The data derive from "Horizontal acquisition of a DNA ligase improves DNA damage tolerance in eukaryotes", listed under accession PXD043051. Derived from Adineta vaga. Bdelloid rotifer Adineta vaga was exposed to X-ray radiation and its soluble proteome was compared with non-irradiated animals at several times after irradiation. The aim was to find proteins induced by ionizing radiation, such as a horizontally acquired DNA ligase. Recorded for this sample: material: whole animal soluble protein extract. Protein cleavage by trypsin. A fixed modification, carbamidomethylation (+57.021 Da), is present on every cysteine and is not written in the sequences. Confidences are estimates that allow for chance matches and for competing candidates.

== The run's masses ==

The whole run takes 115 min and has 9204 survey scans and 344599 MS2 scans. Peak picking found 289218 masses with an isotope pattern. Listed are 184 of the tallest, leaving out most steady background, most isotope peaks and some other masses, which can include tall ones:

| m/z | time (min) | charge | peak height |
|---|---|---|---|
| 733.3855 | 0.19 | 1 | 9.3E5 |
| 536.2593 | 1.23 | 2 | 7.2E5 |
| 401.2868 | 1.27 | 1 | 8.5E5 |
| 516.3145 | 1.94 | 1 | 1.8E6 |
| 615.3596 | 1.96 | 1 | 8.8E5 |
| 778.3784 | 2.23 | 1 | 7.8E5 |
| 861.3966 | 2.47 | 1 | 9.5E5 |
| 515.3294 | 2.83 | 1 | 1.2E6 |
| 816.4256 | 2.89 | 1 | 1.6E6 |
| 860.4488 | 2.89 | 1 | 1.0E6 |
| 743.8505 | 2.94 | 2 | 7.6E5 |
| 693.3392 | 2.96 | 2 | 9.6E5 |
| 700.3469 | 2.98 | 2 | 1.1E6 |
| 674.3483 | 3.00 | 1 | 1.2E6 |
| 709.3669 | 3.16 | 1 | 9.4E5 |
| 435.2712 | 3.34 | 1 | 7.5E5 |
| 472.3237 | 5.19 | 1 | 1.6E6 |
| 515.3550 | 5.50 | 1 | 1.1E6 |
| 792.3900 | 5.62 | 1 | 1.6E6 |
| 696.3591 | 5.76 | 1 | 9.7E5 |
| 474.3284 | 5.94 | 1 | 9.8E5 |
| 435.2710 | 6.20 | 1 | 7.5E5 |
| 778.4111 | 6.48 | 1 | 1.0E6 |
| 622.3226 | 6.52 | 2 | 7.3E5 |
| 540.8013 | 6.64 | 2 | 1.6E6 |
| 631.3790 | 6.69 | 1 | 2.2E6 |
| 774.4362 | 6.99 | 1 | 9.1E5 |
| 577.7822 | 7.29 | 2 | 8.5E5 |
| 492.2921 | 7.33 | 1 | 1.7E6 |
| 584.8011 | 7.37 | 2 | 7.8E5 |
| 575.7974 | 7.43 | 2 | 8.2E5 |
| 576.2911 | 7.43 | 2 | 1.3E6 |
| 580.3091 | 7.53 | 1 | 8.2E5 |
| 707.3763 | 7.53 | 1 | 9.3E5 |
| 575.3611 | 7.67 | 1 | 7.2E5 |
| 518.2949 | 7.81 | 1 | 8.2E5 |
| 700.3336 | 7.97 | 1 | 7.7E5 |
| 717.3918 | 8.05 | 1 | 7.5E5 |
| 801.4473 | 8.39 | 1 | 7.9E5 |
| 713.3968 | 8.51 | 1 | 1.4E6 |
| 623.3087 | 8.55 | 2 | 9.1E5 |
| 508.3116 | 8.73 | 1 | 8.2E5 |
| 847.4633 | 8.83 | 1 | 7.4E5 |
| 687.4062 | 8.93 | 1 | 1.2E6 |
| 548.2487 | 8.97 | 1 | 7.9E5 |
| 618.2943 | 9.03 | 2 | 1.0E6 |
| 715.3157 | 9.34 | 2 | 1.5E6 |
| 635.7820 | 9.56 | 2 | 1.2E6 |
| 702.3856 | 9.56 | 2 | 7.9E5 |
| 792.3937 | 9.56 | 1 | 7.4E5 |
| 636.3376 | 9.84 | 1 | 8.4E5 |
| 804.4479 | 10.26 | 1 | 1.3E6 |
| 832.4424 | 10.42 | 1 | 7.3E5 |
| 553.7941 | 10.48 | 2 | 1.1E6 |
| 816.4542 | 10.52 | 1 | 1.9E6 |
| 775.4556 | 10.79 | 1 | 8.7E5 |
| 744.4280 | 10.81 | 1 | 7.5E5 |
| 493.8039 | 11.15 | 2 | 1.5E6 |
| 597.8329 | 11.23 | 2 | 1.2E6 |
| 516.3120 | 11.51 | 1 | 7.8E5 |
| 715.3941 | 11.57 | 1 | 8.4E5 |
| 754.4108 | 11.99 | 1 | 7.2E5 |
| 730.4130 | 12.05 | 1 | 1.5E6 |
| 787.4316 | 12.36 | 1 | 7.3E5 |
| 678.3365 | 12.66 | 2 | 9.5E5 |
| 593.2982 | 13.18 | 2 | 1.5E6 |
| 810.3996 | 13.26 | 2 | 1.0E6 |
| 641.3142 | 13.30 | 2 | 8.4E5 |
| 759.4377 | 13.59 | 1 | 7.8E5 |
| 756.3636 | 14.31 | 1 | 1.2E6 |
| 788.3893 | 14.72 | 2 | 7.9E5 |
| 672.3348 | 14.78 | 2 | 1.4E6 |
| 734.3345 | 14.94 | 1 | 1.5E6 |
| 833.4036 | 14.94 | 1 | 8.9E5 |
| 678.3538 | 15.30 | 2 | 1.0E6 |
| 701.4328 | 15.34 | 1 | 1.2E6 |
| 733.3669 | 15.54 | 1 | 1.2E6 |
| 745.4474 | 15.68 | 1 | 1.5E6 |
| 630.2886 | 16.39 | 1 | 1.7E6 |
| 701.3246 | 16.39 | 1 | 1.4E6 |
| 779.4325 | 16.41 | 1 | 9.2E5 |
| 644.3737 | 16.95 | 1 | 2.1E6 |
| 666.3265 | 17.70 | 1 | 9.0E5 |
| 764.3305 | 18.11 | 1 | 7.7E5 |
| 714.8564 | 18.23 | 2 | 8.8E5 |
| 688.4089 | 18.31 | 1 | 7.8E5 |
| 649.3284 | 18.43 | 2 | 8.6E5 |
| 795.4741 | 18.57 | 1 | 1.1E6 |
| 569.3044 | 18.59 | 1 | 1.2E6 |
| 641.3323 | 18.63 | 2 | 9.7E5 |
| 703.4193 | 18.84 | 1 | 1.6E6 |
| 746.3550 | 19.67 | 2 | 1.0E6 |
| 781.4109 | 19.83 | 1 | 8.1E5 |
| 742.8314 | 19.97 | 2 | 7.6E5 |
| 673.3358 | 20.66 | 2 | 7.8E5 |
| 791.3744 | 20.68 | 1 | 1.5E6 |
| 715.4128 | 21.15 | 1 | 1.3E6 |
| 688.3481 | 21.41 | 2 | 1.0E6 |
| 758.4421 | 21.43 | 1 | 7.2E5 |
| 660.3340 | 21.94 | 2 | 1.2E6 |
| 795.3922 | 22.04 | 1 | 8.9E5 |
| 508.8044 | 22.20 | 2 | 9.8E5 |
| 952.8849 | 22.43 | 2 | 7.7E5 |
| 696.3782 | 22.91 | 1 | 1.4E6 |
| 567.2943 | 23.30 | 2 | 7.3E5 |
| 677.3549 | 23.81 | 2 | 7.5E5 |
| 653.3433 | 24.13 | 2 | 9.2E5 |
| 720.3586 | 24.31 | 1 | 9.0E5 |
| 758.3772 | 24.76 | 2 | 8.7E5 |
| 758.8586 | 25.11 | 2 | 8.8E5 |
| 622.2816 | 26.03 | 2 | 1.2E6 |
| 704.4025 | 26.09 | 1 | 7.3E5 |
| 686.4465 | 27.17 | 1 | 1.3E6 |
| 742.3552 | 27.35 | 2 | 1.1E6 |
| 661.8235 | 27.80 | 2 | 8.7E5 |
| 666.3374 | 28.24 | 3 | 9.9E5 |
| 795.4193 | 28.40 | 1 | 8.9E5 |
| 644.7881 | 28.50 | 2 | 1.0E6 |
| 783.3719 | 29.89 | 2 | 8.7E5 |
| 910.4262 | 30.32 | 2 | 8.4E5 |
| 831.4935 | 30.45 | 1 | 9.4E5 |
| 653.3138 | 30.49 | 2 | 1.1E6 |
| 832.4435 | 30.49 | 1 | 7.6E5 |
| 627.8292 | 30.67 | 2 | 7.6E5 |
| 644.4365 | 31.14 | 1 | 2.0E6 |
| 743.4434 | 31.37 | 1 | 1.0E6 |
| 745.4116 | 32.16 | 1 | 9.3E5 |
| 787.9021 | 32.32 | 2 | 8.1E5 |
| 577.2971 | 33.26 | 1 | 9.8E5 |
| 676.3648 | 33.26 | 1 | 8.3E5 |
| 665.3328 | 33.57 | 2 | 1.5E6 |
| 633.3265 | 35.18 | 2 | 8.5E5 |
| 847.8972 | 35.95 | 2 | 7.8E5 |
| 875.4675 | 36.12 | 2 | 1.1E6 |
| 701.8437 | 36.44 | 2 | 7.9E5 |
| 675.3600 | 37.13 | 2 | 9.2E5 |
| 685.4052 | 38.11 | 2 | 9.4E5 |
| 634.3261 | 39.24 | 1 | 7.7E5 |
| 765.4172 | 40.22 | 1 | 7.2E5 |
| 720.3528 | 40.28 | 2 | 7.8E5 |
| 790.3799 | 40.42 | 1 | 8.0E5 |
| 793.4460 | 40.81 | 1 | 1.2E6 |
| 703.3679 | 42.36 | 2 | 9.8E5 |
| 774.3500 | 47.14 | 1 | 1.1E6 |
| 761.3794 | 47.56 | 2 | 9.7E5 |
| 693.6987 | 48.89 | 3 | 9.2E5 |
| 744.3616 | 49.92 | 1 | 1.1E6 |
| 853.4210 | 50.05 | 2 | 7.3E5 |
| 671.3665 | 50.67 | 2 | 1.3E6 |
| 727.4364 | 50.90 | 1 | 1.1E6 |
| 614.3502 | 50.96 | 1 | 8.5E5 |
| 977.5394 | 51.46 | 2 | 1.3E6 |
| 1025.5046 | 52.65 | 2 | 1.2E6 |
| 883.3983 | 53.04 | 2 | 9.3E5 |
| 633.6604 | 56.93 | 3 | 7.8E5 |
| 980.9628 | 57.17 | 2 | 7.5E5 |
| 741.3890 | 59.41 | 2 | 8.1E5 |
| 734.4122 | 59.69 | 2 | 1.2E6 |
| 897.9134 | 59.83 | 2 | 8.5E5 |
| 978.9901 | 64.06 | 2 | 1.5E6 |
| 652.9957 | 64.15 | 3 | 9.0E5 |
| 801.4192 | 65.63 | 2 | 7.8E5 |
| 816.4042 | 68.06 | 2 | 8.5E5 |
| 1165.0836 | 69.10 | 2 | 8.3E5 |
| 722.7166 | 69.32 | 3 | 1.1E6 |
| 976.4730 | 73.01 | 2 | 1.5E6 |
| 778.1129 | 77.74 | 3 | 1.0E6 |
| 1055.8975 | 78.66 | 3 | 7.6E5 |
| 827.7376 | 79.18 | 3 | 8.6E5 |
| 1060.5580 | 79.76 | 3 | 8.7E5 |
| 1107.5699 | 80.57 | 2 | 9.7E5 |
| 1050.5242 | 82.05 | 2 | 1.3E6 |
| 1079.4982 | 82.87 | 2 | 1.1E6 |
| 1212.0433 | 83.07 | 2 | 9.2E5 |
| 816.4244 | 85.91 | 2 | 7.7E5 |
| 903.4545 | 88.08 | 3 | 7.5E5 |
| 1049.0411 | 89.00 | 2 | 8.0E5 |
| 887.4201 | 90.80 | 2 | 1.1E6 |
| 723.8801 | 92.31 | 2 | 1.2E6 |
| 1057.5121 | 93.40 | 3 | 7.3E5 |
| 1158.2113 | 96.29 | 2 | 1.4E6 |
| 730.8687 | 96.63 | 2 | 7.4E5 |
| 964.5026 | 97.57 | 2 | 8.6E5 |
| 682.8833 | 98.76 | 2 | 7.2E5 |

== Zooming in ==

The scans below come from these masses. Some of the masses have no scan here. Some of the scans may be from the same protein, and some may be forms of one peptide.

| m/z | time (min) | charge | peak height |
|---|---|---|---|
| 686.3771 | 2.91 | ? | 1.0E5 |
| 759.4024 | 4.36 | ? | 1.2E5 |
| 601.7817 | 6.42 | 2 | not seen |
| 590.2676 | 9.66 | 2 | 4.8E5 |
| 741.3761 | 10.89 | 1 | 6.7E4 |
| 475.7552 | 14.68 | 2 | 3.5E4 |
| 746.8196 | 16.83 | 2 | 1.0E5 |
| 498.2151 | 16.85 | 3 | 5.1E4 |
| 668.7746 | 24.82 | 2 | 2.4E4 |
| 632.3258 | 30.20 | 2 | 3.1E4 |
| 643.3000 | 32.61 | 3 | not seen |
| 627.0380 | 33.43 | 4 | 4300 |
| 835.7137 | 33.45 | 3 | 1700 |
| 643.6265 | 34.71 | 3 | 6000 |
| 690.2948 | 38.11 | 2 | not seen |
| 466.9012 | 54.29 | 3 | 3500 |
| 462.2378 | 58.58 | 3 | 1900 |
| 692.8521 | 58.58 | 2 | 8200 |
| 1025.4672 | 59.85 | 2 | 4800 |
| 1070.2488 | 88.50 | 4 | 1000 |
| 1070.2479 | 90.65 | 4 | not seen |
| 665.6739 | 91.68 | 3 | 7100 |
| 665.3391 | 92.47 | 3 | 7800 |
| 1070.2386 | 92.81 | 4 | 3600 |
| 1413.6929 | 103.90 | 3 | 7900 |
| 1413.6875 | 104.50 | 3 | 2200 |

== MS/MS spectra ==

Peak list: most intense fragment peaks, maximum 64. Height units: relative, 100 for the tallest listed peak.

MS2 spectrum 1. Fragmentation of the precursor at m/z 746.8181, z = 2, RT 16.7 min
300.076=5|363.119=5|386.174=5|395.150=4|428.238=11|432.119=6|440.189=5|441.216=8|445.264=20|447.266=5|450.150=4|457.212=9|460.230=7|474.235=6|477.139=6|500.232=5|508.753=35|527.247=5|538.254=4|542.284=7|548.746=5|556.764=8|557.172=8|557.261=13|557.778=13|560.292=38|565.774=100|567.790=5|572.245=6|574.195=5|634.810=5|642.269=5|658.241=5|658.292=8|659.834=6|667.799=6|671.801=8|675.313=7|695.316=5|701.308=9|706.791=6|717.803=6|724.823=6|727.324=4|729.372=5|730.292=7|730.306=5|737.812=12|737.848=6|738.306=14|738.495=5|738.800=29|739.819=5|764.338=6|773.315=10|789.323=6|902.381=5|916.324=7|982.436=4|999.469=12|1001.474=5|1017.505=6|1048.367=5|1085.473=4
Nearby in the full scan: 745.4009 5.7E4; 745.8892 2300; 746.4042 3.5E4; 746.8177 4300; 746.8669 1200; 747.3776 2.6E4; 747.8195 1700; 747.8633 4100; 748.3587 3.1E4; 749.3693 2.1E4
Peak labels: y3 +NRR at 445.26, y4 +D at 560.29, y5 +D at 675.31, y7++ +IM at 460.23, y8++ +P at 508.75, y9++ +N at 565.77, b4 at 477.14, b5 +P at 574.20, b9 at 1048.37, y3-NH3 at 428.24, y4-H2O at 542.28, y5-NH3 at 658.29, y8-NH3 at 999.47, y9-H2O++ at 556.76, y9-NH3++ at 557.26, b5-NH3 at 557.17, b8-NH3 at 916.32, prec-H2O++ at 737.81, prec-NH3++ at 738.31, internal PIMD at 457.21
Proposed sequence: CSDNPIMDDNRR
Reliability: 99%

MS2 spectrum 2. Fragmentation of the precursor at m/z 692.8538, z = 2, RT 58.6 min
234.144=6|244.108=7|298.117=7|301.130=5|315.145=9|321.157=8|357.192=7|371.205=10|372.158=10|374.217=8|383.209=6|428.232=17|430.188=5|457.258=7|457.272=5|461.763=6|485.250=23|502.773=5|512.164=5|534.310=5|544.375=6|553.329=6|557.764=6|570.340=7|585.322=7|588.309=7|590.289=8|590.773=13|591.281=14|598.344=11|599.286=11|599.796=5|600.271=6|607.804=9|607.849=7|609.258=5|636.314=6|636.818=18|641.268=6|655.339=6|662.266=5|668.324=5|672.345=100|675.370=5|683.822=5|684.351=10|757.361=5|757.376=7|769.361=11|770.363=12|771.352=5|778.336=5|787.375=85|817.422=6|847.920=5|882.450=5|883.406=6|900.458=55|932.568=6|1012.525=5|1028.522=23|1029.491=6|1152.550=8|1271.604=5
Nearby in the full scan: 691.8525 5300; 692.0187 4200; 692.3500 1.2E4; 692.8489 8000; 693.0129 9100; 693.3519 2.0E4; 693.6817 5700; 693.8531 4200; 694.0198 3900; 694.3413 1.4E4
Peak labels: y2 +SK at 234.14, y3 +H at 371.21, y4 +G at 428.23, y6 +PF at 672.35, y7 +D at 787.38, y8 +I at 900.46, y9 +Q at 1028.52, y10++ +W at 607.80, y11 +G at 1271.60, y11++ at 636.31, b3 +LGW at 357.19, b4 +Q at 485.25, b5 +I at 598.34, y7-H2O at 769.36, y8-H2O at 882.45, y10-NH3++ at 599.29, a4 at 457.26, a5 at 570.34, prec-NH3++ at 684.35, internal GW at 244.11, internal WQ at 315.15
Proposed sequence: LGWQIDPFGHSK
Reliability: 99%

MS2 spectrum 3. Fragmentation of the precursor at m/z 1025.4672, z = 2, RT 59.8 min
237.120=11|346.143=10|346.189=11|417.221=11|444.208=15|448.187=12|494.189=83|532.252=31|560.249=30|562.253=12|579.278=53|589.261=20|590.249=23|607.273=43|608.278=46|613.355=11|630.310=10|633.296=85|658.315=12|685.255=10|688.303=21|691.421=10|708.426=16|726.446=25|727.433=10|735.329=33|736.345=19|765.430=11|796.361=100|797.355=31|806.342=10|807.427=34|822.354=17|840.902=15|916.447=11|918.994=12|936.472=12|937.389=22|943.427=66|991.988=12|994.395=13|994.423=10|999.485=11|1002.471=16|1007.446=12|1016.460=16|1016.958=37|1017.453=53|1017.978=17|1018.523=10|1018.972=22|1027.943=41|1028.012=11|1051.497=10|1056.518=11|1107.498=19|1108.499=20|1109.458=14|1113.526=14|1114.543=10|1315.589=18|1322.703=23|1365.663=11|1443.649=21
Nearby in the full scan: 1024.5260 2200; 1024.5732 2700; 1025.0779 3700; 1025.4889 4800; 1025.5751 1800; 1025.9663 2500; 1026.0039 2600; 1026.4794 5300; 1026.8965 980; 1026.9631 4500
Peak labels: y3 +NGR at 346.19, y4 +A at 417.22, y5 +D at 532.25, y6 +T at 633.30, y7 +Y at 796.36, y8 +F at 943.43, b10 at 1107.50, b5-H2O at 590.25, prec-H2O++ at 1016.46, prec-NH3++ at 1016.96, internal DIQS at 444.21, prec-NH3++ isotope at 1017.45, b10 isotope at 1108.50
Proposed sequence: YDTDIQSGAK[+27.9949]FYTDANGR
Reliability: 30%
Alternative assignments: YDTDIQS[+27.9949]GAKFYTDANGR (5%)
Localization is not certain.

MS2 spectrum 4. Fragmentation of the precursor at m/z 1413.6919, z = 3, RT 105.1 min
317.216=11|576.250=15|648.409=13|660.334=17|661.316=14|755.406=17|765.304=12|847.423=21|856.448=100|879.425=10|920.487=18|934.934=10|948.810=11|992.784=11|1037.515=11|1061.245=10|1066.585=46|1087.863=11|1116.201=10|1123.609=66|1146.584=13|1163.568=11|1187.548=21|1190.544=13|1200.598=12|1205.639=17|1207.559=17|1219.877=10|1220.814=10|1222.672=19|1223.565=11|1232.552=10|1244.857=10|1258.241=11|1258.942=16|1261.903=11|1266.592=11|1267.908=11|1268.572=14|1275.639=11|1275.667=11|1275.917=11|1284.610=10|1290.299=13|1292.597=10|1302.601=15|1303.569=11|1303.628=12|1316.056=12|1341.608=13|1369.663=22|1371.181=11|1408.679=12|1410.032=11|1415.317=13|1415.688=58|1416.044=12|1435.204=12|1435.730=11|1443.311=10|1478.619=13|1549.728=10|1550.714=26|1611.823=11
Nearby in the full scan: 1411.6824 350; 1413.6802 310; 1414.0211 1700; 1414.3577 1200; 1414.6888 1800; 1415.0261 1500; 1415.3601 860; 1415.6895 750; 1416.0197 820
Peak labels: y3 +IGK at 317.22, y6 +NDN at 660.33, y8 +PV at 856.45, y10 +PI at 1066.59, y11 +G at 1123.61, y12 +V at 1222.67, y14++ +WT at 755.41, b10 at 1190.54, b11 +I at 1303.63, y12-NH3 at 1205.64, a11 at 1275.64
Proposed sequence: IVFNDWASQEIILYDEAEYAEVEWTVGPIPVNDNIGK isolated at M+2
Reliability: 90%

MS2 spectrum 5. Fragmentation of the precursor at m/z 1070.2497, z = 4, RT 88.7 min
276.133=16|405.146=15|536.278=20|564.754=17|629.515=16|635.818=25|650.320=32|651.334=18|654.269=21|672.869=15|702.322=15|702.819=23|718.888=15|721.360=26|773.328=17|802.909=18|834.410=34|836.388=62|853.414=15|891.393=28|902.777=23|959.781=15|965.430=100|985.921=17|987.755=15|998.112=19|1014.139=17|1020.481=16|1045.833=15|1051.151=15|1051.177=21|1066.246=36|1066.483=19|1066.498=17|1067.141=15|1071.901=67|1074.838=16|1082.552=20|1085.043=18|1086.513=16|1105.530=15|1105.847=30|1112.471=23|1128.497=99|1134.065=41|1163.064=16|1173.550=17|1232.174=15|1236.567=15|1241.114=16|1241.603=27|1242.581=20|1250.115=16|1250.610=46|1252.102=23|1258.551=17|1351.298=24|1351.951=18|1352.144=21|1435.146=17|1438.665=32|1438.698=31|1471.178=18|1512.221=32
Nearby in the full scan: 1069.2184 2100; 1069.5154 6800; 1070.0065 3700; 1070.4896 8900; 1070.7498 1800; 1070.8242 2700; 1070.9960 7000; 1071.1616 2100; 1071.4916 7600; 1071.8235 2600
Peak labels: y4 at 536.28, y5 +N at 650.32, y6 +A at 721.36, y7 +D at 836.39, y8 +E at 965.43, y9 +Y at 1128.50, y9++ at 564.75, y11++ +FQ at 702.32, b21++ at 1134.07, b23++ +MT at 1250.12, b25++ +FG at 1352.14, y21-H2O++ at 1236.57, b23-H2O++ at 1241.11, b23-NH3++ at 1241.60, y11++ isotope at 702.82, b23++ isotope at 1250.61
Proposed sequence: VRSFIQAAHDEAAGYATN[+0.9840]HIIMTFGGDFQYEDANQNFK
Reliability: 30%
Alternative assignments: VRSFIQAAHDEAAGYATNHIIMTFGGDFQYEDANQNFK isolated at M+1 (30%); VRSFIQ[+0.9840]AAHDEAAGYATNHIIMTFGGDFQYEDANQNFK (15%); VR[+0.9840]SFIQAAHDEAAGYATNHIIMTFGGDFQYEDANQNFK (5%)

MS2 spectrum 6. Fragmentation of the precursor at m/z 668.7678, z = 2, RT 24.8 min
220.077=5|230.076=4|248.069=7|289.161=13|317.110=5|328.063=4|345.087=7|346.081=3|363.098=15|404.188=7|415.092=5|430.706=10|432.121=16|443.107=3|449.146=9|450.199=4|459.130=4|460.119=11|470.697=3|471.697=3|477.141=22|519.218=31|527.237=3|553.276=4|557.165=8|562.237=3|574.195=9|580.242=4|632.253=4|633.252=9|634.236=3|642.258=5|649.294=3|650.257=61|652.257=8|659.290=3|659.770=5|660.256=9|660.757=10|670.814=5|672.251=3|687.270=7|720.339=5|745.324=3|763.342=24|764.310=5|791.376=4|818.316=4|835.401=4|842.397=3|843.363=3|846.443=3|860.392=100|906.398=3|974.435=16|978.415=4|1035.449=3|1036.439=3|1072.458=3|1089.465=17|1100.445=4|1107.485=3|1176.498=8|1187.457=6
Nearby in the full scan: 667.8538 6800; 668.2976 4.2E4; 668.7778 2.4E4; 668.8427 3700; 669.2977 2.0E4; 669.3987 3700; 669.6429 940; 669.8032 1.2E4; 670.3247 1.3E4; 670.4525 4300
Relative to scan 1, the neutral mass is about 156.10 Da lighter. Recurring here: that scan's b4 and b5. Shifted by that mass, divided by the ion's charge: scan 1's y3 to 289.16 (y2 here), y4 to 404.19 (y3 here), y5 to 519.22 (y4 here), y8++ to 430.71 (y7++ here).
Peak labels: y2 +NR at 289.16, y3 +D at 404.19, y4 +D at 519.22, y5 +M at 650.26, y6 +I at 763.34, y7 +P at 860.39, y7++ at 430.71, y8 +N at 974.44, y9 +D at 1089.47, y10 +S at 1176.50, b2 +CS at 248.07, b3 +D at 363.10, b4 +N at 477.14, b5 +P at 574.20, b6 +I at 687.27, b7 +M at 818.32, y5-H2O at 632.25, y6-H2O at 745.32, y7-H2O at 842.40, y7-NH3 at 843.36, y10-NH3++ at 580.24, b3-H2O at 345.09, b4-H2O at 459.13, b4-NH3 at 460.12, b5-NH3 at 557.17, a2 at 220.08, a4 at 449.15, prec-H2O++ at 659.77, prec-NH3++ at 660.26, internal DN at 230.08, internal SDN at 317.11, prec-NH3++ isotope at 660.76
Proposed sequence: CSDNPIMDDNR
Reliability: 99%

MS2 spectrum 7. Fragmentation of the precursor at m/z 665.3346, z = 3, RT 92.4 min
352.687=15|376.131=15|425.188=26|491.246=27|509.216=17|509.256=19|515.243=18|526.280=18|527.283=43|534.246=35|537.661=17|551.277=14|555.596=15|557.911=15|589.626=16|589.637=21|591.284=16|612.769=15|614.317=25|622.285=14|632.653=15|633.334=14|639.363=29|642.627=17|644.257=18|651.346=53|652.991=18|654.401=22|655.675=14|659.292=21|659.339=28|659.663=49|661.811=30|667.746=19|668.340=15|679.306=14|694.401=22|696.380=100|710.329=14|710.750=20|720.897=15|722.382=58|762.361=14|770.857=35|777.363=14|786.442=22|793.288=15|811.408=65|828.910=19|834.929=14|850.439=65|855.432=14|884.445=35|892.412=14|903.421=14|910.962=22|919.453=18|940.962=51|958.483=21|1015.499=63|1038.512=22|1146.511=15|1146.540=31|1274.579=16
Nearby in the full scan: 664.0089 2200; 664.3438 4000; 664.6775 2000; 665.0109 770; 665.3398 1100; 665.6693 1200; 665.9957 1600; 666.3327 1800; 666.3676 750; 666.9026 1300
Peak labels: y4 at 526.28, y5 +L at 639.36, y6 +G at 696.38, y7 +D at 811.41, y8 +F at 958.48, y9 +G at 1015.50, y10 +M at 1146.54, y11 +Q at 1274.58, y4-NH3 at 509.26, y4 isotope at 527.28
Proposed sequence: EVASLFAQMGFDGLFFGR isolated at M+2
Reliability: 90%

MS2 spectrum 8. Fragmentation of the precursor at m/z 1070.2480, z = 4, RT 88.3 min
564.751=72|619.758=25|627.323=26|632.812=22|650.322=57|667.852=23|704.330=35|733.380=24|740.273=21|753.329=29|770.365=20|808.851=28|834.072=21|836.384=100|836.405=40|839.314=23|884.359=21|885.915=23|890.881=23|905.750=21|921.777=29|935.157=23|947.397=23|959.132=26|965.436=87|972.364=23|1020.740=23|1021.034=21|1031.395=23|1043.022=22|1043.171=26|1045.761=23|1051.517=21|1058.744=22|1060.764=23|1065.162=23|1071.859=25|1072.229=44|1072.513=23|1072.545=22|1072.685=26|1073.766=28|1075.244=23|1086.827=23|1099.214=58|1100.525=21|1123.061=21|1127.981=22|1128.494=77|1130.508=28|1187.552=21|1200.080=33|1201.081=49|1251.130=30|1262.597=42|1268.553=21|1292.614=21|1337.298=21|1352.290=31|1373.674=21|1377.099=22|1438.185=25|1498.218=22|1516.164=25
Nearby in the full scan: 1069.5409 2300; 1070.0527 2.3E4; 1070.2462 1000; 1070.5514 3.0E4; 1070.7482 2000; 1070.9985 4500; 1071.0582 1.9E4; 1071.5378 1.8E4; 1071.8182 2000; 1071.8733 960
Peak labels: y5 at 650.32, y7 +DA at 836.38, y8 +E at 965.44, y9 +Y at 1128.49, y9++ at 564.75, b27++ at 1438.19, b27+++ at 959.13, y6-NH3 at 704.33, b17-H2O++ at 885.92
Proposed sequence: VRSFIQAAHDEAAGYATN[+0.9840]HIIMTFGGDFQYEDANQNFK
Reliability: 20%
Alternative assignments: VRSFIQ[+0.9840]AAHDEAAGYATNHIIMTFGGDFQYEDANQNFK (10%); VRSFIQAAHDEAAGYATNHIIMTFGGDFQYEDANQNFK isolated at M+1 (10%); VRSFIQAAHDEAAGYATNHIIMTFGGDFQ[+0.9840]YEDANQNFK (10%)

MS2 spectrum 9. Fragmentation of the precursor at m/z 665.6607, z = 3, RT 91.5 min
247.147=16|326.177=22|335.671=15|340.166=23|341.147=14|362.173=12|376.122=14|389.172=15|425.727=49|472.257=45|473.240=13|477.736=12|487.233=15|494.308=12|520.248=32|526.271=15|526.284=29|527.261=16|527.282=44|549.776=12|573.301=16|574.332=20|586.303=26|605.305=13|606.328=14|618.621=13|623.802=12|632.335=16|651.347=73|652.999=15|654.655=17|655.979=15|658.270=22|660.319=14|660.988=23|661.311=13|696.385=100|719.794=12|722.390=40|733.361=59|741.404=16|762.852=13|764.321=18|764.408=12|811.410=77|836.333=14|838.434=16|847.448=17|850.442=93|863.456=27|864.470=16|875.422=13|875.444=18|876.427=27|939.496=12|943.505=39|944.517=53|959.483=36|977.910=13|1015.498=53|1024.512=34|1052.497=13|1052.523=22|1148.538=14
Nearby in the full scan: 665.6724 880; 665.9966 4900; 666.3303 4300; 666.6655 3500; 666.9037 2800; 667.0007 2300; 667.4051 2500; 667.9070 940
Peak labels: y4 at 526.27, y6 +GL at 696.39, y7 +D at 811.41, y9 +GF at 1015.50
Proposed sequence: EVASLFAQ[+0.9840]MGFDGLFFGR isolated at M+2
Reliability: 30%
Alternative assignments: EVASLFAQMGFDGLFFGR isolated at M+3 (25%)
Deamidation and a 13C precursor both add about 1 Da.

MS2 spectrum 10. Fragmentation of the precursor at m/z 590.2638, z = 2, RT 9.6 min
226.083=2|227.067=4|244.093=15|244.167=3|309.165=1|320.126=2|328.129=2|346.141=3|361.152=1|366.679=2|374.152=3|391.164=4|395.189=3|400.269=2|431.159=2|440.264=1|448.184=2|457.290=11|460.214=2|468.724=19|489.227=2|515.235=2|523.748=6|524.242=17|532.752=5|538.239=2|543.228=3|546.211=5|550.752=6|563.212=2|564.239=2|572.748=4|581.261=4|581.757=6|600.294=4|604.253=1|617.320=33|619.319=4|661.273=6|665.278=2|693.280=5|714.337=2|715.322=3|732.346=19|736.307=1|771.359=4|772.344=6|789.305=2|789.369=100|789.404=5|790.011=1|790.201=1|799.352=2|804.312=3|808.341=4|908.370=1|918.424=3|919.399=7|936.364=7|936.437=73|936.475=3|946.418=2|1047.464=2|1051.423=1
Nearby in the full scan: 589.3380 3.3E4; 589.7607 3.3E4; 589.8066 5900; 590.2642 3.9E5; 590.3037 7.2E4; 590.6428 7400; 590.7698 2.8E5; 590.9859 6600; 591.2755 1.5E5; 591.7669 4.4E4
Peak labels: y2 +PK at 244.17, y3 +R at 400.27, y4 +G at 457.29, y5 +C at 617.32, y5++ at 309.17, y6 +D at 732.35, y6++ at 366.68, y7 +G at 789.37, y7++ at 395.19, y8 +F at 936.44, y8++ at 468.72, y9++ +Q at 532.75, b2 +DQ at 244.09, b3 +F at 391.16, b4 +G at 448.18, b5 +D at 563.21, b8 +CGR at 936.36, y4-NH3 at 440.26, y5-NH3 at 600.29, y6-H2O at 714.34, y6-NH3 at 715.32, y7-H2O at 771.36, y7-NH3 at 772.34, y8-H2O at 918.42, y8-NH3++ at 460.21, y9-NH3 at 1047.46, y9-H2O++ at 523.75, y9-NH3++ at 524.24, b2-H2O at 226.08, b2-NH3 at 227.07, b4-NH3 at 431.16, a8 at 908.37, prec-H2O++ at 581.26, prec-NH3++ at 581.76, internal FGD at 320.13
Proposed sequence: DQFGDCGRPK
Reliability: 99%

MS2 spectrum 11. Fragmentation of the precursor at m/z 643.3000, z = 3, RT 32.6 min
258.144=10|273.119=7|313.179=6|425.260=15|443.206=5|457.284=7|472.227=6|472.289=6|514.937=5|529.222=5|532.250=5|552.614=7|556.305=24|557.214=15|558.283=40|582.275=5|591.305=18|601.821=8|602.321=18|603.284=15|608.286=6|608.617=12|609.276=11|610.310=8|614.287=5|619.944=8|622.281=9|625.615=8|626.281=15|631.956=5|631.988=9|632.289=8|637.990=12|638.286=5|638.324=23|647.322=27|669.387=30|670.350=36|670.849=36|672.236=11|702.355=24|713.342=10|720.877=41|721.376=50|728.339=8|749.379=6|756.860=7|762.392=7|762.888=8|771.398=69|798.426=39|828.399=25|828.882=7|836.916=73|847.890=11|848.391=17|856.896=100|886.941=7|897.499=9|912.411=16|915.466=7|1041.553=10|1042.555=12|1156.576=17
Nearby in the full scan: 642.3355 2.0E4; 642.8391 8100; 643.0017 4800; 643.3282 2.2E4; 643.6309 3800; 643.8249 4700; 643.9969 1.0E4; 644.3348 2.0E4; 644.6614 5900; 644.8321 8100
Peak labels: y3 +IHR at 425.26, y4 +M at 556.31, y5 +L at 669.39, y6 +E at 798.43, y7 +V at 897.50, y9 +GS at 1041.55, y10 +D at 1156.58, y11++ +H at 647.32, y16++ at 856.90, y17+++ +Q at 614.29, b3 +SQG at 273.12, y11-H2O++ at 638.32, y16-H2O++ at 847.89, y16-NH3++ at 848.39, y17-NH3++ at 912.41, b12-NH3++ at 557.21, y9 isotope at 1042.56
Proposed sequence: SQGGSSMHDGSVELMIHR
Reliability: 99%

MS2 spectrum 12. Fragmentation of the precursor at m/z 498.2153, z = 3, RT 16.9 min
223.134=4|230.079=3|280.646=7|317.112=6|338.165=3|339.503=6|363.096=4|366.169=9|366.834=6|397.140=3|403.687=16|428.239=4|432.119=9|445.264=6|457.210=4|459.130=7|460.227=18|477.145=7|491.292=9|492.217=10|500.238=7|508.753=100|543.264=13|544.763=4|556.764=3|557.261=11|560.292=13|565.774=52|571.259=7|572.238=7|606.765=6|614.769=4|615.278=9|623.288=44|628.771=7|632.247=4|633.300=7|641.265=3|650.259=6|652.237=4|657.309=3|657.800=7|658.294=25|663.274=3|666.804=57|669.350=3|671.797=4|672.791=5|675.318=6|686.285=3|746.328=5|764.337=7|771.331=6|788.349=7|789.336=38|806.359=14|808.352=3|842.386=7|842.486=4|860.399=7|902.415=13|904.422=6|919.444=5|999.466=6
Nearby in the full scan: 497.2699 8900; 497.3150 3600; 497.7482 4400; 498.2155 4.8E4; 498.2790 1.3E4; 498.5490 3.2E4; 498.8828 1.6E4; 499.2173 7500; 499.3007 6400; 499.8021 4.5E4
The same neutral mass as scan 1, in a different charge state and at about the same time. Shared peaks include scan 1's b4, y3, y4, y5, y7++, y8++ and y9++.
Peak labels: y3 +NRR at 445.26, y3++ at 223.13, y4 +D at 560.29, y4++ at 280.65, y5 +D at 675.32, y5++ at 338.17, y6 +M at 806.36, y6++ at 403.69, y7 +I at 919.44, y7++ at 460.23, y8++ +P at 508.75, y9++ +N at 565.77, y10++ +D at 623.29, y11++ +S at 666.80, b3 +CSD at 363.10, b4 +N at 477.15, y3-NH3 at 428.24, y4-NH3 at 543.26, y5-H2O at 657.31, y5-NH3 at 658.29, y6-H2O at 788.35, y6-NH3 at 789.34, y7-NH3 at 902.42, y8-NH3 at 999.47, y8-NH3++ at 500.24, y9-H2O++ at 556.76, y9-NH3++ at 557.26, y10-NH3++ at 614.77, y11-H2O++ at 657.80, b4-H2O at 459.13, prec-H2O+++ at 492.22, internal DN at 230.08, internal SDN at 317.11, internal PIMD at 457.21, internal PIMDD at 572.24, internal PIMDDN at 686.29
Proposed sequence: CSDNPIMDDNRR
Reliability: 99%

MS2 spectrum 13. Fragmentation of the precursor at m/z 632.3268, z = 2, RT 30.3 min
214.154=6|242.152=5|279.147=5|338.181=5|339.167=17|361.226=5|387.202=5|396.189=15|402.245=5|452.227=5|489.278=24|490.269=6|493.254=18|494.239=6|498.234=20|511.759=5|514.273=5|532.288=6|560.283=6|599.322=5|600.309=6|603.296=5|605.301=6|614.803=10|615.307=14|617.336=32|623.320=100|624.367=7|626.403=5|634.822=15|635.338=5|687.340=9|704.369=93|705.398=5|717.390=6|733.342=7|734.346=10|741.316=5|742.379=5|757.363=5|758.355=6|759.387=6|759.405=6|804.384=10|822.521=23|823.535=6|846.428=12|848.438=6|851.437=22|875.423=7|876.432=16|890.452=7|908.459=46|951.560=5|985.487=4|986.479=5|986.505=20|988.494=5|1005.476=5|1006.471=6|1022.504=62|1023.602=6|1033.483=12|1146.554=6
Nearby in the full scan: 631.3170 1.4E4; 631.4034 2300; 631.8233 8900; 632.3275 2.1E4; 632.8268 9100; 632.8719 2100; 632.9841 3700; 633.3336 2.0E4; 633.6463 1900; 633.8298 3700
Peak labels: y3 +NLR at 402.25, y4 +S at 489.28, y5 +Q at 617.34, y6 +S at 704.37, y7 +F at 851.44, y8 +G at 908.46, y9 +N at 1022.50, y9++ at 511.76, b2 +QL at 242.15, b5 +NGF at 560.28, y5-H2O at 599.32, y5-NH3 at 600.31, y6-NH3 at 687.34, y8-H2O at 890.45, y9-NH3 at 1005.48, b3-H2O at 338.18, b3-NH3 at 339.17, b4-NH3 at 396.19, b7-H2O at 757.36, a2 at 214.15, a5 at 532.29, prec-H2O++ at 623.32, y9-NH3 isotope at 1006.47
Proposed sequence: QLNGFSQSNLR
Reliability: 99%

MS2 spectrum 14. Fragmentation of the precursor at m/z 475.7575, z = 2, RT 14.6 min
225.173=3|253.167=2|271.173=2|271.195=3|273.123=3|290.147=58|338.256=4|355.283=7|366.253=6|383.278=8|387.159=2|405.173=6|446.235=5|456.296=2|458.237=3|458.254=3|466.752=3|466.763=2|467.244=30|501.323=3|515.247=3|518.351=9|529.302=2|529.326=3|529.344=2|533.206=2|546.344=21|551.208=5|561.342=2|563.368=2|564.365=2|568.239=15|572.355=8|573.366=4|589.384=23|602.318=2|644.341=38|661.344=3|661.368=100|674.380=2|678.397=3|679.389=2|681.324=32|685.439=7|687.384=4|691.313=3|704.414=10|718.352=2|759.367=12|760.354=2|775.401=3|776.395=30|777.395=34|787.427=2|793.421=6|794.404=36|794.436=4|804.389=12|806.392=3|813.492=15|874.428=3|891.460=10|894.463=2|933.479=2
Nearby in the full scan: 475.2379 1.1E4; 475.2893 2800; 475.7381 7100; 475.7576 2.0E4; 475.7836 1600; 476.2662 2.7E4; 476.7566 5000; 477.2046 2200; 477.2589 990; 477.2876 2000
Peak labels: y2 +DR at 290.15, y3 +D at 405.17, y4 +Y at 568.24, y5 +L at 681.32, y6 +L at 794.40, b3 +RLL at 383.28, b4 +Y at 546.34, b5 +D at 661.37, b6 +D at 776.40, y2-NH3 at 273.12, y3-H2O at 387.16, y4-NH3 at 551.21, b2-NH3 at 253.17, b3-NH3 at 366.25, b5-NH3 at 644.34, b6-NH3 at 759.37, a3 at 355.28, prec-H2O++ at 466.75, prec-NH3++ at 467.24
Proposed sequence: RLLYDDR
Reliability: 65%
Alternative assignments: RILYDDR (35%)
I/L variants: identical fragment masses.

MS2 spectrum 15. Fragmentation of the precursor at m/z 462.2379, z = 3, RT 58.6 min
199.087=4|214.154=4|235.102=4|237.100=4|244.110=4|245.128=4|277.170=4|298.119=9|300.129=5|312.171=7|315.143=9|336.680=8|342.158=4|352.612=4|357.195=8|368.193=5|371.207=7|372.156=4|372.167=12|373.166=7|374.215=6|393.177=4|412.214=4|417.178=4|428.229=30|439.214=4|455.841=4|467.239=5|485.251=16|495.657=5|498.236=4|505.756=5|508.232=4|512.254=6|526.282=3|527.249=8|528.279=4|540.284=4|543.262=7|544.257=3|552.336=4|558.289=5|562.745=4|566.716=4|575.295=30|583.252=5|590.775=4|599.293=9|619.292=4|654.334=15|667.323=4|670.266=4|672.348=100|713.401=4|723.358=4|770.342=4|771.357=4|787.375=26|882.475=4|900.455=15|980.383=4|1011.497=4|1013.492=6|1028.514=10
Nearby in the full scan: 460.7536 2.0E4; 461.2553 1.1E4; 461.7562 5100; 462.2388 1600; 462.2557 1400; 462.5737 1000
The same neutral mass as scan 2, in a different charge state and at about the same time. Recurring here: scan 2's b3, b4, y3, y4, y6, y7, y8 and y9.
Peak labels: y3 +HSK at 371.21, y4 +G at 428.23, y5 +F at 575.30, y6 +P at 672.35, y6++ at 336.68, y7 +D at 787.38, y8 +I at 900.46, y9 +Q at 1028.51, b3 +LGW at 357.20, b4 +Q at 485.25, y6-H2O at 654.33, y7-NH3 at 770.34, y9-NH3 at 1011.50, y9-H2O++ at 505.76, y10-NH3++ at 599.29, b4-H2O at 467.24, internal GW at 244.11, internal PF at 245.13, internal FGH at 342.16, internal GWQ at 372.17, internal DPFG at 417.18, internal WQID at 543.26
Proposed sequence: LGWQIDPFGHSK
Reliability: 99%

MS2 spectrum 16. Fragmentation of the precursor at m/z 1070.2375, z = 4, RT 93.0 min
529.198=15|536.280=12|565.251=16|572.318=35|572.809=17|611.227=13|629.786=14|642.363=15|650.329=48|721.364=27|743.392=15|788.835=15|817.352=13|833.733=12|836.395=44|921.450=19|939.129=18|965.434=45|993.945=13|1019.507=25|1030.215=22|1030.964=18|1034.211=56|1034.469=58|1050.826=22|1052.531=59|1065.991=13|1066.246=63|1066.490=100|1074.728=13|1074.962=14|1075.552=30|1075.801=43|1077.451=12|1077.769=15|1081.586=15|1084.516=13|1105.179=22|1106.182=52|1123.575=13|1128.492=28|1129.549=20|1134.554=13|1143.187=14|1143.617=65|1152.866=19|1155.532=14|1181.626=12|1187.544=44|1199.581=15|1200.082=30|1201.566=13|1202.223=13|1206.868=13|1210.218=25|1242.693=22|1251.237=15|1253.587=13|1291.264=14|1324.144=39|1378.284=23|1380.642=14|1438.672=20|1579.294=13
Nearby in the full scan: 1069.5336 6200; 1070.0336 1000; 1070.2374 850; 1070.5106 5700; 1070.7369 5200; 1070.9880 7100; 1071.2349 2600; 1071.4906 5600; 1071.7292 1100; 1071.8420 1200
Peak labels: y4 at 536.28, y5 +N at 650.33, y6 +A at 721.36, y7 +D at 836.40, y8 +E at 965.43, y9 +Y at 1128.49, b22++ at 1199.58, b23+++ +T at 833.73, b26++ +FGG at 1380.64, b29+++ +DFQ at 1050.83, b30+++ +Y at 1105.18, b33+++ +EDA at 1210.22, prec-NH3++++ at 1065.99, prec-NH3++++ isotope at 1066.25, prec-NH3++++ 2nd isotope at 1066.49, b22++ isotope at 1200.08
Proposed sequence: VRSFIQAAHDEAAGYATN[+0.9840]HIIMTFGGDFQYEDANQNFK
Reliability: 30%
Alternative assignments: VRSFIQ[+0.9840]AAHDEAAGYATNHIIMTFGGDFQYEDANQNFK (10%); VRSFIQAAHDEAAGYATNHIIMTFGGDFQYEDANQNFK isolated at M+1 (5%)

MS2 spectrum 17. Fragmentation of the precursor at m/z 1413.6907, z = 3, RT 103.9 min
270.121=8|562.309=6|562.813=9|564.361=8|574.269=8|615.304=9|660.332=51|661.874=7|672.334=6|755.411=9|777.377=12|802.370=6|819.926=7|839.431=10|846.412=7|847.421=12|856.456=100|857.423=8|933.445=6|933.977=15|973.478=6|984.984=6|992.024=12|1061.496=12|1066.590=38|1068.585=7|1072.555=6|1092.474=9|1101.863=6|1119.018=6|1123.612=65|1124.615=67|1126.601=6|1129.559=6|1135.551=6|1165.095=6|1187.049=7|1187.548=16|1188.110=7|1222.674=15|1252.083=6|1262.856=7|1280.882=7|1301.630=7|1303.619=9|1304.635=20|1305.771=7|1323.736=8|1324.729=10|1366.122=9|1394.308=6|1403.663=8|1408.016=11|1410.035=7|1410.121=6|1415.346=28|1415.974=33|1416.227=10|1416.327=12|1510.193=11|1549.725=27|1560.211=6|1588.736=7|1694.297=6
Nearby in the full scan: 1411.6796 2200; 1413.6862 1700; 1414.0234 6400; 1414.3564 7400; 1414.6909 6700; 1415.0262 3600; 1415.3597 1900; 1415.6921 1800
Peak labels: y6 at 660.33, y8 +PV at 856.46, y10 +PI at 1066.59, y11 +G at 1123.61, y11++ at 562.31, y12 +V at 1222.67, y13 +T at 1323.74, y14++ +W at 755.41, y15++ +E at 819.93, y17++ +EV at 933.98, b7 at 846.41, b8 +S at 933.45, b9 +Q at 1061.50, b11 +EI at 1303.62, y8-NH3 at 839.43, y11++ isotope at 562.81, b7 isotope at 847.42, y11 isotope at 1124.62, y13 isotope at 1324.73
Proposed sequence: IVFNDWASQEIILYDEAEYAEVEWTVGPIPVNDNIGK isolated at M+2
Reliability: 65%
Alternative assignments: IVFNDWASQ[+0.9840]EIILYDEAEYAEVEWTVGPIPVNDNIGK isolated at M+1 (25%)
Deamidation and a 13C precursor both add about 1 Da.

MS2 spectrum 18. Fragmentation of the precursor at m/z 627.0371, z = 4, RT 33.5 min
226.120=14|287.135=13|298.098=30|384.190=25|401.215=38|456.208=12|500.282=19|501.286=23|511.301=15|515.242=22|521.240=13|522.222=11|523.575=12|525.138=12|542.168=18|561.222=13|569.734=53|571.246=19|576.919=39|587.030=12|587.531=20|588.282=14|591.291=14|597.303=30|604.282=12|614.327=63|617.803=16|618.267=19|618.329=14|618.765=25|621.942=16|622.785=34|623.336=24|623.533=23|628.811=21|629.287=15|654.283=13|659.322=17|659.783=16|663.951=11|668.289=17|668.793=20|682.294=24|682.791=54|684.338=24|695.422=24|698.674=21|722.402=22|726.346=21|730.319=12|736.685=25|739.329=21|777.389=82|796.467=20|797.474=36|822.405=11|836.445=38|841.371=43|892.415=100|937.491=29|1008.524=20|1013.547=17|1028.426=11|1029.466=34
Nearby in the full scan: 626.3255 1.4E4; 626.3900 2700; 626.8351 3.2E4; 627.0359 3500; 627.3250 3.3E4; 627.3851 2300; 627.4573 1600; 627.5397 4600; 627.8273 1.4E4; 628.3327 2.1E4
Peak labels: y3 +PER at 401.22, y4 +V at 500.28, y5 +N at 614.33, y6 +Y at 777.39, y7 +D at 892.42, y8 +H at 1029.47, y8++ at 515.24, y11++ +PQL at 684.34, y18+++ at 736.69, y19++++ +H at 587.03, b2 +CH at 298.10, b4 +DE at 542.17, b9++ at 569.73, b10++ +P at 618.27, b11++ +Q at 682.29, b14+++ +LHD at 576.92, y2-NH3 at 287.14, y3-NH3 at 384.19, y5-NH3 at 597.30, b9-NH3++ at 561.22, b12-NH3++ at 730.32, prec-NH3++++ at 622.79, internal PQ at 226.12, internal PQLHD at 591.29, b10++ isotope at 618.77
Proposed sequence: CHDEPIRDDPQLHDYNVPER
Reliability: 99%

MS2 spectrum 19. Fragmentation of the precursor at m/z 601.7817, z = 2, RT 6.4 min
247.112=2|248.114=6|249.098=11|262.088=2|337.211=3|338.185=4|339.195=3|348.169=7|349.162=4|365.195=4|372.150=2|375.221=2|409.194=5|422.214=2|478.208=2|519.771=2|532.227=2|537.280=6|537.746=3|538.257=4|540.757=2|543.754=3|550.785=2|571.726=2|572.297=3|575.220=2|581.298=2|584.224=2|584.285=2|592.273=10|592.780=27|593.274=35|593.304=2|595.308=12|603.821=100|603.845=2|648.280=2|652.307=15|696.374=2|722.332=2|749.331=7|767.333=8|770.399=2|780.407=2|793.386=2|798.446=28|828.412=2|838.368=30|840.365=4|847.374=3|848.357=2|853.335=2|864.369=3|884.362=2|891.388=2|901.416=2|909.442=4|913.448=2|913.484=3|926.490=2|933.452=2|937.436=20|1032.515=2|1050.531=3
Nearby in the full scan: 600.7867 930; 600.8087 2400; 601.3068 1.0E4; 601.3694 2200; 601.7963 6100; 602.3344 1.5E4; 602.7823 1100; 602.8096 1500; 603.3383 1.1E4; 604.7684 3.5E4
Peak labels: y4 at 537.28, y5 +D at 652.31, y6 +D at 767.33, y7 +A at 838.37, y8 +V at 937.44, y9++ +H at 537.75, b3 +QHV at 365.20, y6-H2O at 749.33, b2-H2O at 248.11, b2-NH3 at 249.10, b3-NH3 at 348.17, b6-H2O at 648.28, prec-H2O++ at 592.78, prec-NH3++ at 593.27
Proposed sequence: QHVADDYAQR
Reliability: 99%

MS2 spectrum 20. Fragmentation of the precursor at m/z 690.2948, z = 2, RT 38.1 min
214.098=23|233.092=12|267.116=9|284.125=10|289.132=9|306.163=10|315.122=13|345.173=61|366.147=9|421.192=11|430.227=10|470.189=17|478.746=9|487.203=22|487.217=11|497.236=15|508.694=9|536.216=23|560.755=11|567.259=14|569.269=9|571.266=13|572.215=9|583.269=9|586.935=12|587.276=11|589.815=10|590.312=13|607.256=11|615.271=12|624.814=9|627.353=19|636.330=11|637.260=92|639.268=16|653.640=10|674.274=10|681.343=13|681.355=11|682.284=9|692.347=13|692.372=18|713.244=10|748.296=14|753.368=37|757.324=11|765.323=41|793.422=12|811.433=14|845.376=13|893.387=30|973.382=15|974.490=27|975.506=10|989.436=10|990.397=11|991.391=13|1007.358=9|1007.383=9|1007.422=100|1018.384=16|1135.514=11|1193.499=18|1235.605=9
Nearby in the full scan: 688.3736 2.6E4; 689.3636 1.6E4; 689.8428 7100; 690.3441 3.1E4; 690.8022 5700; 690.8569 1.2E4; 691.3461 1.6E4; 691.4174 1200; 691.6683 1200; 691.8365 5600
Peak labels: y2 +MR at 306.16, y3 +D at 421.19, y4 +D at 536.22, y5 +T at 637.26, y6 +Q at 765.32, y7 +Q at 893.39, y8 +N at 1007.42, y9 +W at 1193.50, b3 +WWN at 487.20, b4 +Q at 615.27, y2-NH3 at 289.13, y6-NH3 at 748.30, y8-NH3 at 990.40, b3-NH3 at 470.19, a2 at 345.17, a4 at 587.28
Proposed sequence: WWNQQTDDMR
Reliability: 99%

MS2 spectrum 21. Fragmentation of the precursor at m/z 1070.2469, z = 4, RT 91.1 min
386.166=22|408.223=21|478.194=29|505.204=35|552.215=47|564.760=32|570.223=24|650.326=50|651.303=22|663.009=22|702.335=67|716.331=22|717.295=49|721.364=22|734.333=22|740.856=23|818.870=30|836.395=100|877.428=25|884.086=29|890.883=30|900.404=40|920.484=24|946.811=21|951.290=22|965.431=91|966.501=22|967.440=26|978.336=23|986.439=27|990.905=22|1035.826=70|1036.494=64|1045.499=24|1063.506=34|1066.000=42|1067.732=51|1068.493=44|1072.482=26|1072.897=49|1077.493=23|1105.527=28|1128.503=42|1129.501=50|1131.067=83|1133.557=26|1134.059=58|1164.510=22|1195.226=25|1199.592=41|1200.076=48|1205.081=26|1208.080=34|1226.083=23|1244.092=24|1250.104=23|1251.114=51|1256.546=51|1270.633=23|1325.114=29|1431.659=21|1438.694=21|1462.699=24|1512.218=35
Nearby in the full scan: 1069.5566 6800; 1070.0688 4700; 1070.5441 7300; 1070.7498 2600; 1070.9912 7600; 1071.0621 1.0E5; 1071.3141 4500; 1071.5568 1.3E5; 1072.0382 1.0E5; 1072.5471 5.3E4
Peak labels: y3 +NFK at 408.22, y5 +NQ at 650.33, y6 +A at 721.36, y7 +D at 836.40, y8 +E at 965.43, y9 +Y at 1128.50, y9++ at 564.76, y10 +Q at 1256.55, b21++ at 1134.06, b22++ +M at 1199.59, b23++ +T at 1250.10, prec-NH3++++ at 1066.00, y9 isotope at 1129.50
Proposed sequence: VRSFIQAAHDEAAGYATN[+0.9840]HIIMTFGGDFQYEDANQNFK
Reliability: 50%
Alternative assignments: VRSFIQ[+0.9840]AAHDEAAGYATNHIIMTFGGDFQYEDANQNFK (15%); VR[+0.9840]SFIQAAHDEAAGYATNHIIMTFGGDFQYEDANQNFK (10%)
Localization is not certain.

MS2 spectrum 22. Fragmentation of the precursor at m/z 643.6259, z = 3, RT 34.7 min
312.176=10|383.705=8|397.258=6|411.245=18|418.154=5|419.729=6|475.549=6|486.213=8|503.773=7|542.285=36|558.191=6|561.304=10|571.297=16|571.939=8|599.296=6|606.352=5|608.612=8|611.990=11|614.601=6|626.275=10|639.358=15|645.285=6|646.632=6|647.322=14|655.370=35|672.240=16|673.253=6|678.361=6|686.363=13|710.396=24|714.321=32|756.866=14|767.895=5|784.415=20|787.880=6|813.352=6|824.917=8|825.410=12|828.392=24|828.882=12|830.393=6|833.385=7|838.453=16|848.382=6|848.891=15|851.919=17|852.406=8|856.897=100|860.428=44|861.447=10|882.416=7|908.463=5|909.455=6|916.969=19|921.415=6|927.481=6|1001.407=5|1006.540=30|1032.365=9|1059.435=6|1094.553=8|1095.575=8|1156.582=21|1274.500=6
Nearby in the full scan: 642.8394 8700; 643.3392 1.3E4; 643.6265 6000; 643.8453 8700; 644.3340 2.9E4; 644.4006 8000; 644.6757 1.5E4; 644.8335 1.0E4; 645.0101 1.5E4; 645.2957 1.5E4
Peak labels: y2 +HR at 312.18, y3 +V at 411.25, y4 +M at 542.29, y5 +L at 655.37, y6 +E at 784.42, y10 at 1156.58, y11++ +H at 647.32, y15++ at 828.39, y16++ +G at 856.90, y17++ +E at 921.42, b5 at 418.15, b11 at 1032.37, b13 +IE at 1274.50, y6-H2O++ at 383.71, y16-NH3++ at 848.38
Proposed sequence: SEGGSSMHDGSIELMVHR
Reliability: 99%

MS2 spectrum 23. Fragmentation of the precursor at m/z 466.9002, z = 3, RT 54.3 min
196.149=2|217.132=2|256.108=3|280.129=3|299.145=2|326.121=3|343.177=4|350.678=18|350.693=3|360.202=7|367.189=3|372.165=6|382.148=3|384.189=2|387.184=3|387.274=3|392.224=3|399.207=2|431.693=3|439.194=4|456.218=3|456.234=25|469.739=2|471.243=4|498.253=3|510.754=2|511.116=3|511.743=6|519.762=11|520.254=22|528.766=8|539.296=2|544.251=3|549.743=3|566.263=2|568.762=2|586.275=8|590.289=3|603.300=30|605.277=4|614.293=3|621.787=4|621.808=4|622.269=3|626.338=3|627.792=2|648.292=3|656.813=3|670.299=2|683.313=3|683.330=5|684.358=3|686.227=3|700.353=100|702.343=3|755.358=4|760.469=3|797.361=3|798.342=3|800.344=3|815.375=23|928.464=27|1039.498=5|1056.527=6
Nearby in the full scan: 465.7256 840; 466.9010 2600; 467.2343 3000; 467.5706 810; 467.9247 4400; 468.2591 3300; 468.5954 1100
Peak labels: y3 +HSR at 399.21, y4 +G at 456.23, y5 +F at 603.30, y6 +P at 700.35, y6++ at 350.68, y7 +D at 815.38, y8 +I at 928.46, y9 +Q at 1056.53, y9++ at 528.77, y10++ +W at 621.81, b3 +VGW at 343.18, b4 +Q at 471.24, y5-NH3 at 586.28, y6-NH3 at 683.33, y7-H2O at 797.36, y7-NH3 at 798.34, y8-NH3++ at 456.22, y9-NH3 at 1039.50, y9-H2O++ at 519.76, y9-NH3++ at 520.25, internal GWQ at 372.17
Proposed sequence: VGWQIDPFGHSR
Reliability: 99%

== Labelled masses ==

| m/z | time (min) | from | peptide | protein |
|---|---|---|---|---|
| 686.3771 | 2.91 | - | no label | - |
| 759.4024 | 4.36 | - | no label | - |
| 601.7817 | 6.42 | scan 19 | QHVADDYAQR | a variant or close relative of Alpha-mannosidase (A0A813RXB4) |
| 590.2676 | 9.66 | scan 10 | DQFGDCGRPK | a variant or close relative of Alpha-mannosidase (A0A813RXB4) |
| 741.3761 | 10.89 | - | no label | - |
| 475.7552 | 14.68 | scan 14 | RLLYDDR (I or L uncertain) | a variant or close relative of Alpha-mannosidase (A0A813RXB4) |
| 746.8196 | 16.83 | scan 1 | CSDNPIMDDNRR | a variant or close relative of Alpha-mannosidase (A0A813RXB4) |
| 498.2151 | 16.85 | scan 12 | CSDNPIMDDNRR | a variant or close relative of Alpha-mannosidase (A0A813RXB4) |
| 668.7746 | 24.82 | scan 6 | CSDNPIMDDNR | a variant or close relative of Alpha-mannosidase (A0A813RXB4) |
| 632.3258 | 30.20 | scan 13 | QLNGFSQSNLR | a variant or close relative of Alpha-mannosidase (A0A813RXB4) |
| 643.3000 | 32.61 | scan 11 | SQGGSSMHDGSVELMIHR | a variant or close relative of Alpha-mannosidase (A0A813RXB4) |
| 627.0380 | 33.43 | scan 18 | CHDEPIRDDPQLHDYNVPER | a variant or close relative of Alpha-mannosidase (A0A813RXB4) |
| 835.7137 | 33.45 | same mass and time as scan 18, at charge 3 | CHDEPIRDDPQLHDYNVPER | a variant or close relative of Alpha-mannosidase (A0A813RXB4) |
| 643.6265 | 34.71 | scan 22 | SEGGSSMHDGSIELMVHR | a variant or close relative of Alpha-mannosidase (A0A813RXB4) |
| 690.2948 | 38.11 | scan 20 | WWNQQTDDMR | a variant or close relative of Alpha-mannosidase (A0A813RXB4) |
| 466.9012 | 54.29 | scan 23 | VGWQIDPFGHSR | a variant or close relative of Alpha-mannosidase (A0A813RXB4) |
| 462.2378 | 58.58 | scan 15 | LGWQIDPFGHSK | a variant or close relative of Alpha-mannosidase (A0A813RXB4) |
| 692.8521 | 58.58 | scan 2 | LGWQIDPFGHSK | a variant or close relative of Alpha-mannosidase (A0A813RXB4) |
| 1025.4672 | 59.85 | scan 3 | YDTDIQSGAK[+27.9949]FYTDANGR (only a guess) | a variant or close relative of Alpha-mannosidase (A0A813RXB4), if the peptide is right |
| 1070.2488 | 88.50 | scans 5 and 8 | VRSFIQAAHDEAAGYATN[+0.9840]HIIMTFGGDFQYEDANQNFK (only a guess) | a variant or close relative of Alpha-mannosidase (A0A813RXB4), if the peptide is right |
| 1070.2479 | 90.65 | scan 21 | VRSFIQAAHDEAAGYATN[+0.9840]HIIMTFGGDFQYEDANQNFK (only a guess) | a variant or close relative of Alpha-mannosidase (A0A813RXB4), if the peptide is right |
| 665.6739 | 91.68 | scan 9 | EVASLFAQ[+0.9840]MGFDGLFFGR isolated at M+2 (only a guess) | a variant or close relative of Alpha-mannosidase (A0A813RXB4), if the peptide is right |
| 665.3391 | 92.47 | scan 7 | EVASLFAQMGFDGLFFGR isolated at M+2 | a variant or close relative of Alpha-mannosidase (A0A813RXB4) |
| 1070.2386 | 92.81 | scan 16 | VRSFIQAAHDEAAGYATN[+0.9840]HIIMTFGGDFQYEDANQNFK (only a guess) | a variant or close relative of Alpha-mannosidase (A0A813RXB4), if the peptide is right |
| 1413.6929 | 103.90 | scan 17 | IVFNDWASQEIILYDEAEYAEVEWTVGPIPVNDNIGK isolated at M+2 (uncertain) | a variant or close relative of Alpha-mannosidase (A0A813RXB4) |
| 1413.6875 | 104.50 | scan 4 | IVFNDWASQEIILYDEAEYAEVEWTVGPIPVNDNIGK isolated at M+2 | a variant or close relative of Alpha-mannosidase (A0A813RXB4) |

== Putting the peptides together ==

- Scans 1, 2, 4, 6, 7, 10, 11, 12, 13, 14, 15, 17, 18, 19, 20, 22 and 23: 14 peptides of Alpha-mannosidase (XAT740_LOCUS2479, A0A813RXB4, Adineta ricciae) or of its close relatives. Scans 3, 5, 8, 9, 16 and 21 may belong here too.